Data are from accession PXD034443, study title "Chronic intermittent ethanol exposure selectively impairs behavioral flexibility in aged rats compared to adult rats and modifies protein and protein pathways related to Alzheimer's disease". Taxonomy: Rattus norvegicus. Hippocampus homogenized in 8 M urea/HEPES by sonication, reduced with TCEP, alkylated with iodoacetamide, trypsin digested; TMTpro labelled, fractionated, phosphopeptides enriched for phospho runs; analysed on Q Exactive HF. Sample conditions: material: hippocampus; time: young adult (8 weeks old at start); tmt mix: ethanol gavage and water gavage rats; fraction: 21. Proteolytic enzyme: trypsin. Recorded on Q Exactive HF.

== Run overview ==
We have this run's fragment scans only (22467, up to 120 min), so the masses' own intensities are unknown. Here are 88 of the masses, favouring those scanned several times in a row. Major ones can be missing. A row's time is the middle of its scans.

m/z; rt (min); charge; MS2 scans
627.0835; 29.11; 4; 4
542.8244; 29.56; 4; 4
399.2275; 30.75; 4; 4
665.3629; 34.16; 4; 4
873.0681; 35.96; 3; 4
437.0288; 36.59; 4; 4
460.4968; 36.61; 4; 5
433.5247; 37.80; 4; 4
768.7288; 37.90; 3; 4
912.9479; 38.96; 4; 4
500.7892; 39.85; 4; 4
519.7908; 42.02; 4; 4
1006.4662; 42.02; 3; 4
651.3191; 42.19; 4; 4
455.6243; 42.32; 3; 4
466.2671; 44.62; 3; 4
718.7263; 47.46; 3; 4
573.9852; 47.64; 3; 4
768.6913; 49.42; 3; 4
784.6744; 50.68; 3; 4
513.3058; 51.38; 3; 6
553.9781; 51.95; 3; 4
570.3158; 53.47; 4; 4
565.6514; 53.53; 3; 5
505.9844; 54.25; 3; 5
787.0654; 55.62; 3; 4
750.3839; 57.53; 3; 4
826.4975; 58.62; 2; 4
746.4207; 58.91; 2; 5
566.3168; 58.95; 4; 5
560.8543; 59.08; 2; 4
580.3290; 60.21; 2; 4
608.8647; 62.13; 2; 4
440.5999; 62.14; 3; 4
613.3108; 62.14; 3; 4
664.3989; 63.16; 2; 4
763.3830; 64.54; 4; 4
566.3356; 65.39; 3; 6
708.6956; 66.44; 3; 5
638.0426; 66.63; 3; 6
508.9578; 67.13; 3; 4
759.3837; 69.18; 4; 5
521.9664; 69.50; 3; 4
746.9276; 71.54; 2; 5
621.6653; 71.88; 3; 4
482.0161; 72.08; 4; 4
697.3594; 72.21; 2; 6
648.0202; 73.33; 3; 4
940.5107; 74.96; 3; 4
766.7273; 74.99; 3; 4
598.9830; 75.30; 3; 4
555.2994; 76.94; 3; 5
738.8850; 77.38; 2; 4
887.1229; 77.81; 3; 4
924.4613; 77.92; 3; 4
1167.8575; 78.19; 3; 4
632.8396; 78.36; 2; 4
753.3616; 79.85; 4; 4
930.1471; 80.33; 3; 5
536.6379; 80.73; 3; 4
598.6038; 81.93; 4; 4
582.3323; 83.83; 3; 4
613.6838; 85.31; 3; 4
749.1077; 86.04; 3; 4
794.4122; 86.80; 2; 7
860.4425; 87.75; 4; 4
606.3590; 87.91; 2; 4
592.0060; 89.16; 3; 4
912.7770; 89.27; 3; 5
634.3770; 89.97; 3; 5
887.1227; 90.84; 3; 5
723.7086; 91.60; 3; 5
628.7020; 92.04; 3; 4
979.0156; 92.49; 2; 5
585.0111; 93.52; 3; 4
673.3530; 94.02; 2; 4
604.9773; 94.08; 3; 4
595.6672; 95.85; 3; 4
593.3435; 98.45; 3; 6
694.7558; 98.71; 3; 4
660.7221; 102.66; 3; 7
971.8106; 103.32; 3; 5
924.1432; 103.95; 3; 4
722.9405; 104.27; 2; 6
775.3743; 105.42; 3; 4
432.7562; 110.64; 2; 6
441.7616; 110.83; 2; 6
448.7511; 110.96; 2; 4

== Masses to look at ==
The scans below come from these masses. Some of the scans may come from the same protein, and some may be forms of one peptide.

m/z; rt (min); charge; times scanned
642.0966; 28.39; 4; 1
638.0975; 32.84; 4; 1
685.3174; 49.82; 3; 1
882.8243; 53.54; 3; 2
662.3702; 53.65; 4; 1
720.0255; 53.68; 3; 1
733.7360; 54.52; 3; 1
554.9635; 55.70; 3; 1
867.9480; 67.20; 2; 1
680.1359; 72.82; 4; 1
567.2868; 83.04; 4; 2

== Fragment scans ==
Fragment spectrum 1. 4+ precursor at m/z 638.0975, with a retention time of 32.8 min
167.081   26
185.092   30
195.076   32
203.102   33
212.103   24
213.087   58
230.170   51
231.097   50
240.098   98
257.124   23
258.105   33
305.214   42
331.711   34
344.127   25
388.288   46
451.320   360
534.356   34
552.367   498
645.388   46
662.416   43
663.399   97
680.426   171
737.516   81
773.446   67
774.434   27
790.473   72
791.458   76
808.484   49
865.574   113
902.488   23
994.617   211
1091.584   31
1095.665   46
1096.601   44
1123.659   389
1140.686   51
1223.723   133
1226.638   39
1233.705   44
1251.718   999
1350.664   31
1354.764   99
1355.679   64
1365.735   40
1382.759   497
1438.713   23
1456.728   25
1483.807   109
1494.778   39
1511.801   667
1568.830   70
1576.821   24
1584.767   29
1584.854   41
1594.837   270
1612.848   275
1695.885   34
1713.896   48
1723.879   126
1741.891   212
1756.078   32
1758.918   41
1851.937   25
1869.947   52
Annotated peaks: 203.102 [int. ET-CO] | 213.087 [int. ET-H2O] | 231.097 [int. ET] | 257.124 [int. QQ] | 305.214 [whole tag] | 331.711 [y3-H2O++] | 451.320 [y1+] | 534.356 [y2-H2O+] | 552.367 [y2+] | 662.416 [y3-H2O+] | 663.399 [y3-NH3+] | 680.426 [y3+] | 737.516 [b1+] | 790.473 [y4-H2O+] | 791.458 [y4-NH3+] | 808.484 [y4+] | 865.574 [b2+] | 994.617 [b3+] | 1095.665 [a4+] | 1123.659 [b4+] | 1223.723 [a5+] | 1233.705 [b5-H2O+] | 1251.718 [b5+] | 1354.764 [a6+] | 1365.735 [b6-NH3+] | 1382.759 [b6+] | 1483.807 [a7+] | 1494.778 [b7-NH3+] | 1511.801 [b7+] | 1584.854 [a8+] | 1594.837 [b8-H2O+] | 1612.848 [b8+] | 1713.896 [a9+] | 1723.879 [b9-H2O+] | 1741.891 [b9+] | 1851.937 [b10-H2O+] | 1869.947 [b10+]
Proposed sequence: (tmtpro)-K(tmtpro)QEEQMETEQQTK(tmtpro) (almost certain, 99%)
Source protein: PC4 and SFRS1-interacting protein (Psip1, Q812D1)

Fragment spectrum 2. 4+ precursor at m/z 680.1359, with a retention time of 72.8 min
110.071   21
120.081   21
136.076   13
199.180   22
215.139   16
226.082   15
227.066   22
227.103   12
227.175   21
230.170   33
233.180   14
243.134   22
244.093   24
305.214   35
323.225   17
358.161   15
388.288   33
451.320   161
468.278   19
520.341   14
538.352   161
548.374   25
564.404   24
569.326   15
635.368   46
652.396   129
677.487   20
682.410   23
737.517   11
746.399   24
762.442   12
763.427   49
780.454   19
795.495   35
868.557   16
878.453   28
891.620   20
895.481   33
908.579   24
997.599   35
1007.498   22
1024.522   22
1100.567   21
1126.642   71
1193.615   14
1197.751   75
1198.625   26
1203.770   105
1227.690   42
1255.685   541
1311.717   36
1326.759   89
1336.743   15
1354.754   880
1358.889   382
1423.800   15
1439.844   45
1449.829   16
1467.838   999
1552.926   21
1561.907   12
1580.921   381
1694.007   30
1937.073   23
Annotated peaks: 199.180 [int. LL-CO] | 215.139 [int. LE-CO] | 227.175 [int. LL] | 243.134 [int. LE] | 244.093 [int. DQ] | 305.214 [whole tag] | 358.161 [int. EEV] | 451.320 [y1+] | 520.341 [y2-H2O+] | 538.352 [y2+] | 635.368 [y3-NH3+] | 652.396 [y3+] | 737.517 [b1+] | 762.442 [y4-H2O+] | 763.427 [y4-NH3+] | 780.454 [y4+] | 868.557 [b2+] | 878.453 [y5-NH3+] | 895.481 [y5+] | 997.599 [b3+] | 1007.498 [y6-NH3+] | 1024.522 [y6+] | 1126.642 [b4+] | 1227.690 [a5+] | 1255.685 [b5+] | 1326.759 [a6+] | 1336.743 [b6-H2O+] | 1354.754 [b6+] | 1439.844 [a7+] | 1449.829 [b7-H2O+] | 1467.838 [b7+] | 1552.926 [a8+] | 1580.921 [b8+] | 1694.007 [b9+]
Proposed sequence: (tmtpro)-K(tmtpro)MEEEVLLLEDQNSK(tmtpro) (almost certain, 99%)
Source protein: Myosin-10 (Myh10, Q9JLT0)

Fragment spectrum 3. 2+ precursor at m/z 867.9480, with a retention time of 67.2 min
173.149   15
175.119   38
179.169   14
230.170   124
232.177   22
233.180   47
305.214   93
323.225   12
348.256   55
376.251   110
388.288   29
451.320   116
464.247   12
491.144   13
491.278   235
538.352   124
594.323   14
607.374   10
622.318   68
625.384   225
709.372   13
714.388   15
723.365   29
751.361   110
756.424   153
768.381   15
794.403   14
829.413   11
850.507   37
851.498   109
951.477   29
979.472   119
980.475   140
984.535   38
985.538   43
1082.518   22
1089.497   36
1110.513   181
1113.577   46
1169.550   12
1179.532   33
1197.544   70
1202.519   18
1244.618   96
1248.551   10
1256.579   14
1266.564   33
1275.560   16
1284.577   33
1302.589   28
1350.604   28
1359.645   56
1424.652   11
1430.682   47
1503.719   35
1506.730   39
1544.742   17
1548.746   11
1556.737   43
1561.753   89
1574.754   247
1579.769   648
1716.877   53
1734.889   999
Annotated peaks: 305.214 [whole tag] | 348.256 [a1+] | 376.251 [b1+] | 451.320 [y1+] | 491.144 [int. DMED] | 491.278 [b2+] | 538.352 [y2+] | 594.323 [a3+] | 607.374 [y3-H2O+] | 622.318 [b3+] | 625.384 [y3+] | 723.365 [a4+] | 751.361 [b4+] | 756.424 [y4+] | 851.498 [y5-H2O+] | 951.477 [a6+] | 979.472 [b6+] | 980.475 [b6+ isotope] | 984.535 [y6+] | 985.538 [y6+ isotope] | 1082.518 [a7+] | 1110.513 [b7+] | 1113.577 [y7+] | 1169.550 [a8+] | 1179.532 [b8-H2O+] | 1197.544 [b8+] | 1244.618 [y8+] | 1256.579 [a9+] | 1266.564 [b9-H2O+] | 1284.577 [b9+] | 1359.645 [y9+] | 1734.889 [prec+]
Proposed sequence: (tmtpro)-ADMEDLMSSK(tmtpro) (almost certain, 99%)
Source protein: Myosin-10 (Myh10, Q9JLT0)

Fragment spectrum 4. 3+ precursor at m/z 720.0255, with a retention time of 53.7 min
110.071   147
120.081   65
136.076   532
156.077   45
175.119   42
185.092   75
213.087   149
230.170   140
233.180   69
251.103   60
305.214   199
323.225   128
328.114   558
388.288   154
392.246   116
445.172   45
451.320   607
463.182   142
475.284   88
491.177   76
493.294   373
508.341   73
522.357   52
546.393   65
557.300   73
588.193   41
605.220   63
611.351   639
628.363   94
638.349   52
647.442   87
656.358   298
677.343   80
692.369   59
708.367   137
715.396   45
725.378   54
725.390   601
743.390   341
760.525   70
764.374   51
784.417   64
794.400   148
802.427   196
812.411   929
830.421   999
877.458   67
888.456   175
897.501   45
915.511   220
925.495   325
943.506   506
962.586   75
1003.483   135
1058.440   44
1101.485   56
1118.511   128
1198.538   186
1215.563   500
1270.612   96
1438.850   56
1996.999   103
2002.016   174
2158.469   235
Annotated peaks: 136.076 [imm(Y)] | 185.092 [int. PD-CO] | 213.087 [int. PD] | 251.103 [int. YS] | 305.214 [whole tag] | 328.114 [int. PDD] | 392.246 [b1+] | 451.320 [y1+] | 475.284 [b2-H2O+] | 491.177 [int. PDDY] | 493.294 [b2+] | 605.220 [int. PDDYN] | 611.351 [y2+] | 628.363 [a3+] | 638.349 [b3-H2O+] | 656.358 [b3+] | 708.367 [y3-NH3+] | 715.396 [a4+] | 725.378 [b4-H2O+] | 725.390 [y3+] | 743.390 [b4+] | 802.427 [a5+] | 812.411 [b5-H2O+] | 830.421 [b5+] | 888.456 [y4+] | 915.511 [a6+] | 925.495 [b6-H2O+] | 943.506 [b6+] | 1003.483 [y5+] | 1101.485 [y6-NH3+] | 1118.511 [y6+] | 1198.538 [y7-NH3+] | 1215.563 [y7+] | 1270.612 [b9+]
Proposed sequence: (tmtpro)-STYSSLPDDYNC(cam)K(tmtpro) (almost certain, 99%)
Source protein: Large ribosomal subunit protein mL42 (Mrpl42, P0C2B9)

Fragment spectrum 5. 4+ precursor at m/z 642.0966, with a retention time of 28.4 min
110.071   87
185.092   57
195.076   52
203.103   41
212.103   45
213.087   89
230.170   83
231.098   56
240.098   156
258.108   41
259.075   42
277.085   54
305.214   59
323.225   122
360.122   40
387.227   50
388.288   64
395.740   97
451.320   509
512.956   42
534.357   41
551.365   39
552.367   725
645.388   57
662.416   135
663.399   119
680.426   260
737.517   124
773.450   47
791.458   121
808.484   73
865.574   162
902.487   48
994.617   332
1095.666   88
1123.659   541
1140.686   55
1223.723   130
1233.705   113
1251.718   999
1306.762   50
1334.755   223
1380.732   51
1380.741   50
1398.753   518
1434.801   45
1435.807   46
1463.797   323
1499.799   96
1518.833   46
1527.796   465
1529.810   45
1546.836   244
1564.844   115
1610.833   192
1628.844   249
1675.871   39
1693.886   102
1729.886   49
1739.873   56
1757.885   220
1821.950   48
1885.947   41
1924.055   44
Compared with scan 1, the neutral mass is about 16.00 Da heavier. Recurring here: that scan's b2+, b3+, b4+, b5+, y1+, y2+, y3+ and y4+. Shifted by that mass: scan 1's b6+ to 1398.753, b7+ to 1527.796, b8+ to 1628.844, b9+ to 1757.885, b10+ to 1885.947.
Annotated peaks: 203.103 [int. ET-CO] | 213.087 [int. ET-H2O] | 231.098 [int. ET] | 240.098 [int. QE-H2O] | 258.108 [int. QE] | 259.075 [int. M(ox)E-H2O] | 277.085 [int. M(ox)E] | 305.214 [whole tag] | 395.740 [y4-H2O++] | 451.320 [y1+] | 534.357 [y2-H2O+] | 552.367 [y2+] | 662.416 [y3-H2O+] | 663.399 [y3-NH3+] | 680.426 [y3+] | 737.517 [b1+] | 791.458 [y4-NH3+] | 808.484 [y4+] | 865.574 [b2+] | 994.617 [b3+] | 1095.666 [a4+] | 1123.659 [b4+] | 1223.723 [a5+] | 1233.705 [b5-H2O+] | 1251.718 [b5+] | 1334.755 [b6-CH4SO+] | 1380.741 [b6-H2O+] | 1398.753 [b6+] | 1463.797 [b7-CH4SO+] | 1499.799 [a7+] | 1527.796 [b7+] | 1564.844 [b8-CH4SO+] | 1610.833 [b8-H2O+] | 1628.844 [b8+] | 1693.886 [b9-CH4SO+] | 1729.886 [a9+] | 1739.873 [b9-H2O+] | 1757.885 [b9+] | 1821.950 [b10-CH4SO+] | 1885.947 [b10+]
Proposed sequence: (tmtpro)-K(tmtpro)QEEQM(ox)ETEQQTK(tmtpro) (almost certain, 99%)
Source protein: PC4 and SFRS1-interacting protein (Psip1, Q812D1)

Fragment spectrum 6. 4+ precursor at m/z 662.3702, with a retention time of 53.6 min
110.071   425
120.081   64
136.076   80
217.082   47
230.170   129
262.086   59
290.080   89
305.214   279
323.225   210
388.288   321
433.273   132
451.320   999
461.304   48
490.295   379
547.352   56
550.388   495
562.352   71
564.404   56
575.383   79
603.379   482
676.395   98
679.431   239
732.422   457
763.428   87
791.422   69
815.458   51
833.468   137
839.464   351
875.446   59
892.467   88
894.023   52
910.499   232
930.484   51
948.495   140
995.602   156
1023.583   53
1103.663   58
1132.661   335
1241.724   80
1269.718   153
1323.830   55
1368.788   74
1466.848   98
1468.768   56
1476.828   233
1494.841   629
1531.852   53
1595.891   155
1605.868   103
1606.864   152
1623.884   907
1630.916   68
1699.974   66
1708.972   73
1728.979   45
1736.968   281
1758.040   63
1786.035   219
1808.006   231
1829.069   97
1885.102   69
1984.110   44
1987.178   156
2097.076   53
Annotated peaks: 217.082 [int. TD] | 262.086 [int. C(cam)E-CO] | 290.080 [int. C(cam)E] | 305.214 [whole tag] | 433.273 [b1+] | 451.320 [y1+] | 490.295 [b2+] | 547.352 [int. NK(tmtpro)] | 550.388 [y2+] | 562.352 [int. K(tmtpro)E] | 575.383 [a3+] | 603.379 [b3+] | 676.395 [int. NK(tmtpro)E] | 679.431 [y3+] | 732.422 [b4+] | 763.428 [int. TDNK(tmtpro)] | 791.422 [int. DNK(tmtpro)E] | 815.458 [b5-H2O+] | 833.468 [b5+] | 839.464 [y4+] | 910.499 [y5+] | 930.484 [b6-H2O+] | 948.495 [b6+] | 1023.583 [y6+] | 1466.848 [a8+] | 1476.828 [b8-H2O+] | 1494.841 [b8+] | 1595.891 [a9+] | 1605.868 [b9-H2O+] | 1606.864 [b9-NH3+] | 1623.884 [b9+] | 1708.972 [a10+] | 1736.968 [b10+] | 1808.006 [b11+] | 2097.076 [b13+]
Proposed sequence: (tmtpro)-QGLETDNK(tmtpro)ELAC(cam)EVK(tmtpro) (almost certain, 99%)
Source protein: Myosin-10 (Myh10, Q9JLT0)

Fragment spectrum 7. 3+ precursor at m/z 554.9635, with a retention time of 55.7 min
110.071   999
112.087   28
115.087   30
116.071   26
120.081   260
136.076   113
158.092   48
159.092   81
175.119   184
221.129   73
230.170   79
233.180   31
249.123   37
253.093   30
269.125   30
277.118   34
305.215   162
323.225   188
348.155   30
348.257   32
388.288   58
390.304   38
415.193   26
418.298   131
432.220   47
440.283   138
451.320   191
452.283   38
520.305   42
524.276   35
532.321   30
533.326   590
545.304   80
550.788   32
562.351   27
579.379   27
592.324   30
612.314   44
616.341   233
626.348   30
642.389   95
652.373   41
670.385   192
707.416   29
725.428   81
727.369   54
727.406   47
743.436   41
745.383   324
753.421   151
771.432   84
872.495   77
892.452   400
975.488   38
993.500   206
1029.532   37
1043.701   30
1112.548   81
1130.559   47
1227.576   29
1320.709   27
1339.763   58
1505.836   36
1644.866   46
Annotated peaks: 110.071 [imm(H)] | 112.087 [imm(R-NH3)] | 120.081 [imm(F)] | 158.092 [y1-NH3+] | 175.119 [y1+] | 221.129 [int. TF-CO] | 249.123 [int. TF] | 253.093 [int. DH] | 277.118 [int. FE] | 305.215 [whole tag] | 348.155 [int. FEA] | 390.304 [a1+] | 415.193 [y3-NH3+] | 418.298 [b1+] | 432.220 [y3+] | 524.276 [b6++] | 533.326 [b2+] | 545.304 [y4+] | 550.788 [b7-H2O++] | 616.341 [y5+] | 642.389 [a3+] | 652.373 [b3-H2O+] | 670.385 [b3+] | 727.369 [y6-H2O+] | 743.436 [a4+] | 745.383 [y6+] | 753.421 [b4-H2O+] | 771.432 [b4+] | 892.452 [y7+] | 975.488 [y8-H2O+] | 993.500 [y8+] | 1029.532 [b6-H2O+] | 1112.548 [y9-H2O+] | 1130.559 [y9+] | 1227.576 [y10-H2O+]
Proposed sequence: (tmtpro)-LDHTFEALQER (almost certain, 99%)
Source protein: SOS Ras/Rho guanine nucleotide exchange factor 2 (Sos2, A0ABK0M1M3)

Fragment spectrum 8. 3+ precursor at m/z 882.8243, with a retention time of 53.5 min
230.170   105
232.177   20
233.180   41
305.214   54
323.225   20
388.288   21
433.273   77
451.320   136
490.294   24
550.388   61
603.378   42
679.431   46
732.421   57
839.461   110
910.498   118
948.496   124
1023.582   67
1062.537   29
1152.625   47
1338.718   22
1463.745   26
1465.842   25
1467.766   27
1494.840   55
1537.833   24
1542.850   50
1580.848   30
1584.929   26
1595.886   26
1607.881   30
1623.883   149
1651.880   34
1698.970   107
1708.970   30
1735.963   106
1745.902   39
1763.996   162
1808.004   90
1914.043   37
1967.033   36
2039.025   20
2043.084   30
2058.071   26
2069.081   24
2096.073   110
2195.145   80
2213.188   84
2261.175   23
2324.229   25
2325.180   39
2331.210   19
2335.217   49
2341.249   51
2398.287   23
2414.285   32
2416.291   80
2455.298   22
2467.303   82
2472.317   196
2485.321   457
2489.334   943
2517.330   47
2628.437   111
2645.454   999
The same neutral mass as scan 6, at another charge and at about the same time. Shared peaks include scan 6's b9+, b11+, y1+, y2+, y3+, y4+, y5+ and y6+.
Annotated peaks: 305.214 [whole tag] | 433.273 [b1+] | 451.320 [y1+] | 490.294 [b2+] | 550.388 [y2+] | 603.378 [b3+] | 679.431 [y3+] | 732.421 [b4+] | 839.461 [y4+] | 910.498 [y5+] | 948.496 [b6+] | 1023.582 [y6+] | 1062.537 [b7+] | 1152.625 [y7+] | 1494.840 [b8+] | 1584.929 [y8+] | 1595.886 [a9+] | 1623.883 [b9+] | 1698.970 [y9+] | 1808.004 [b11+]
Proposed sequence: (tmtpro)-QGLETDNK(tmtpro)ELAC(cam)EVK(tmtpro) (almost certain, 99%)
Source protein: Myosin-10 (Myh10, Q9JLT0)

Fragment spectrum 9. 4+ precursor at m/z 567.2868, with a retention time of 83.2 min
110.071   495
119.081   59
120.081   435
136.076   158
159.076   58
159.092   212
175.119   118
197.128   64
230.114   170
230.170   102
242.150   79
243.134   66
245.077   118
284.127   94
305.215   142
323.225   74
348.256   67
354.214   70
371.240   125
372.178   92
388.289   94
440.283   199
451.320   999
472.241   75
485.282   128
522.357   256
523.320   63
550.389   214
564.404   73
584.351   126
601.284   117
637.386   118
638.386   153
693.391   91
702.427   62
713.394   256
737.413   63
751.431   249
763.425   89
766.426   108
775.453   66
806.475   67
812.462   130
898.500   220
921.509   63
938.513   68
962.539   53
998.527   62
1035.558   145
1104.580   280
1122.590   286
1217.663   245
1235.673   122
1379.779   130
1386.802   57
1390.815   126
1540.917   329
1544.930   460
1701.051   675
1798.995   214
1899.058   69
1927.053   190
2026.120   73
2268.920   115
Annotated peaks: 230.114 [b2+] | 305.215 [whole tag] | 451.320 [y1+] | 472.241 [b4+] | 522.357 [y2+] | 601.284 [b5+] | 637.386 [y3+] | 766.426 [y4+] | 938.513 [y6+]
Proposed sequence: TQLEELEDELQATEDAK(tmtpro) (almost certain, 99%)
Source protein: Myosin-10 (Myh10, Q9JLT0) (or a close relative)

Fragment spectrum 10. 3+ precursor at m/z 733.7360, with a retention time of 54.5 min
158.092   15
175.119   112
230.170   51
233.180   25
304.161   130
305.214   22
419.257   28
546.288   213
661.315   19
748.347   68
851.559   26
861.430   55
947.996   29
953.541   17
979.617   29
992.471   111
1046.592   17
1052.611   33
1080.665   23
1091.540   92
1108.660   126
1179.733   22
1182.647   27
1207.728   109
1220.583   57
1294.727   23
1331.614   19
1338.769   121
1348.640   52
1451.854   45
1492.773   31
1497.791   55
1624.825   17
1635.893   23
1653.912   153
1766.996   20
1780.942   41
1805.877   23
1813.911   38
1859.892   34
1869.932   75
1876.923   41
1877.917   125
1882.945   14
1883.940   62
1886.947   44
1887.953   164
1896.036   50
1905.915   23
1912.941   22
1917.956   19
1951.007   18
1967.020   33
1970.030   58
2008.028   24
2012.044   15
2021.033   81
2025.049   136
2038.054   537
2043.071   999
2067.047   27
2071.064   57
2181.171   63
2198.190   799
Annotated peaks: 158.092 [y1-NH3+] | 175.119 [y1+] | 304.161 [y2+] | 305.214 [whole tag] | 419.257 [b1+] | 546.288 [y4+] | 661.315 [y5+] | 748.347 [y6+] | 851.559 [b2+] | 861.430 [y7+] | 979.617 [b3+] | 992.471 [y8+] | 1080.665 [a4+] | 1091.540 [y9+] | 1108.660 [b4+] | 1179.733 [a5+] | 1207.728 [b5+] | 1220.583 [y10+] | 1331.614 [y11-NH3+] | 1338.769 [b6+] | 1348.640 [y11+] | 1451.854 [b7+] | 1635.893 [b9-H2O+] | 1653.912 [b9+] | 1766.996 [b10+] | 1780.942 [y12+] | 1896.036 [b11+]
Proposed sequence: (tmtpro)-NK(tmtpro)QEVMISDLEER (almost certain, 99%)
Source protein: Myosin-10 (Myh10, Q9JLT0)

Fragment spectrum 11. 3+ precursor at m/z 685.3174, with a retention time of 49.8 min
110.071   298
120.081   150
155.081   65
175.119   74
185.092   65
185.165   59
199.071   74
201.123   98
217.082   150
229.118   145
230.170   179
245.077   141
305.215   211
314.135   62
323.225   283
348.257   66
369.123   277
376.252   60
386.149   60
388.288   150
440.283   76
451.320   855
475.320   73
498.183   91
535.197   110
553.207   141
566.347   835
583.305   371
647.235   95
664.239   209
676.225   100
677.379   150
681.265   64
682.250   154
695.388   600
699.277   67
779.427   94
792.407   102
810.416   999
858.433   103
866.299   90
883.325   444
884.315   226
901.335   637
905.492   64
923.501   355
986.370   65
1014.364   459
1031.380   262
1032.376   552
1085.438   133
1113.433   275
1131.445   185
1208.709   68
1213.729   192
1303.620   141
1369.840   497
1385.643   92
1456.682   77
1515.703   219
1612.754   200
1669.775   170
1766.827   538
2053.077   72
Annotated peaks: 185.092 [int. PS] | 199.071 [int. SE-H2O] | 201.123 [int. ID-CO] | 217.082 [int. SE] | 229.118 [int. ID] | 245.077 [int. DE] | 305.215 [whole tag] | 314.135 [int. PSE] | 369.123 [b3-NH3+] | 386.149 [b3+] | 451.320 [y1+] | 553.207 [b5-NH3+] | 566.347 [y2+] | 647.235 [int. PSESDM] | 677.379 [y3-H2O+] | 681.265 [b6-H2O+] | 682.250 [b6-NH3+] | 695.388 [y3+] | 699.277 [b6+] | 792.407 [y4-H2O+] | 810.416 [y4+] | 883.325 [b8-H2O+] | 884.315 [b8-NH3+] | 901.335 [b8+] | 905.492 [y5-H2O+] | 923.501 [y5+] | 1014.364 [b9-H2O+] | 1032.376 [b9+] | 1113.433 [b10-H2O+] | 1131.445 [b10+]
Proposed sequence: QPC(cam)PSESDMVIDEDK(tmtpro) (almost certain, 99%)
Source protein: PC4 and SFRS1-interacting protein (Psip1, Q812D1)

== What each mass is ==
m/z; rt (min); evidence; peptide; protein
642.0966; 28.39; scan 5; (tmtpro)-K(tmtpro)QEEQM(ox)ETEQQTK(tmtpro); Psip1
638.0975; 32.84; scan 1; (tmtpro)-K(tmtpro)QEEQMETEQQTK(tmtpro); Psip1
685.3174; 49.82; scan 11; QPC(cam)PSESDMVIDEDK(tmtpro); Psip1
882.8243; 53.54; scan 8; (tmtpro)-QGLETDNK(tmtpro)ELAC(cam)EVK(tmtpro); Myh10
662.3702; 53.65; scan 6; (tmtpro)-QGLETDNK(tmtpro)ELAC(cam)EVK(tmtpro); Myh10
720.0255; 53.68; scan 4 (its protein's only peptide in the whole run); (tmtpro)-STYSSLPDDYNC(cam)K(tmtpro); Mrpl42 (rests on one peptide)
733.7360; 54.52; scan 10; (tmtpro)-NK(tmtpro)QEVMISDLEER; Myh10
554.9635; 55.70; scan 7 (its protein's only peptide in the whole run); (tmtpro)-LDHTFEALQER; Sos2 (rests on one peptide)
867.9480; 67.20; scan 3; (tmtpro)-ADMEDLMSSK(tmtpro); Myh10
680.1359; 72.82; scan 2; (tmtpro)-K(tmtpro)MEEEVLLLEDQNSK(tmtpro); Myh10
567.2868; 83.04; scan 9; TQLEELEDELQATEDAK(tmtpro); Myh10 (or a close relative)

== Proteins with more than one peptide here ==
- Scans 1, 5 and 11: 2 peptides of PC4 and SFRS1-interacting protein (Psip1, Q812D1). These scans cover residues 201-215 and 315-327 of its 528 residues.
- Scans 2, 3, 6, 8, 9 and 10: 5 peptides of Myosin-10 (Myh10, Q9JLT0). These scans cover residues 982-996, 1030-1042, 1227-1241, 1511-1520 and 1546-1562 of its 1976 residues. 1 of the peptides could also come from a close relative.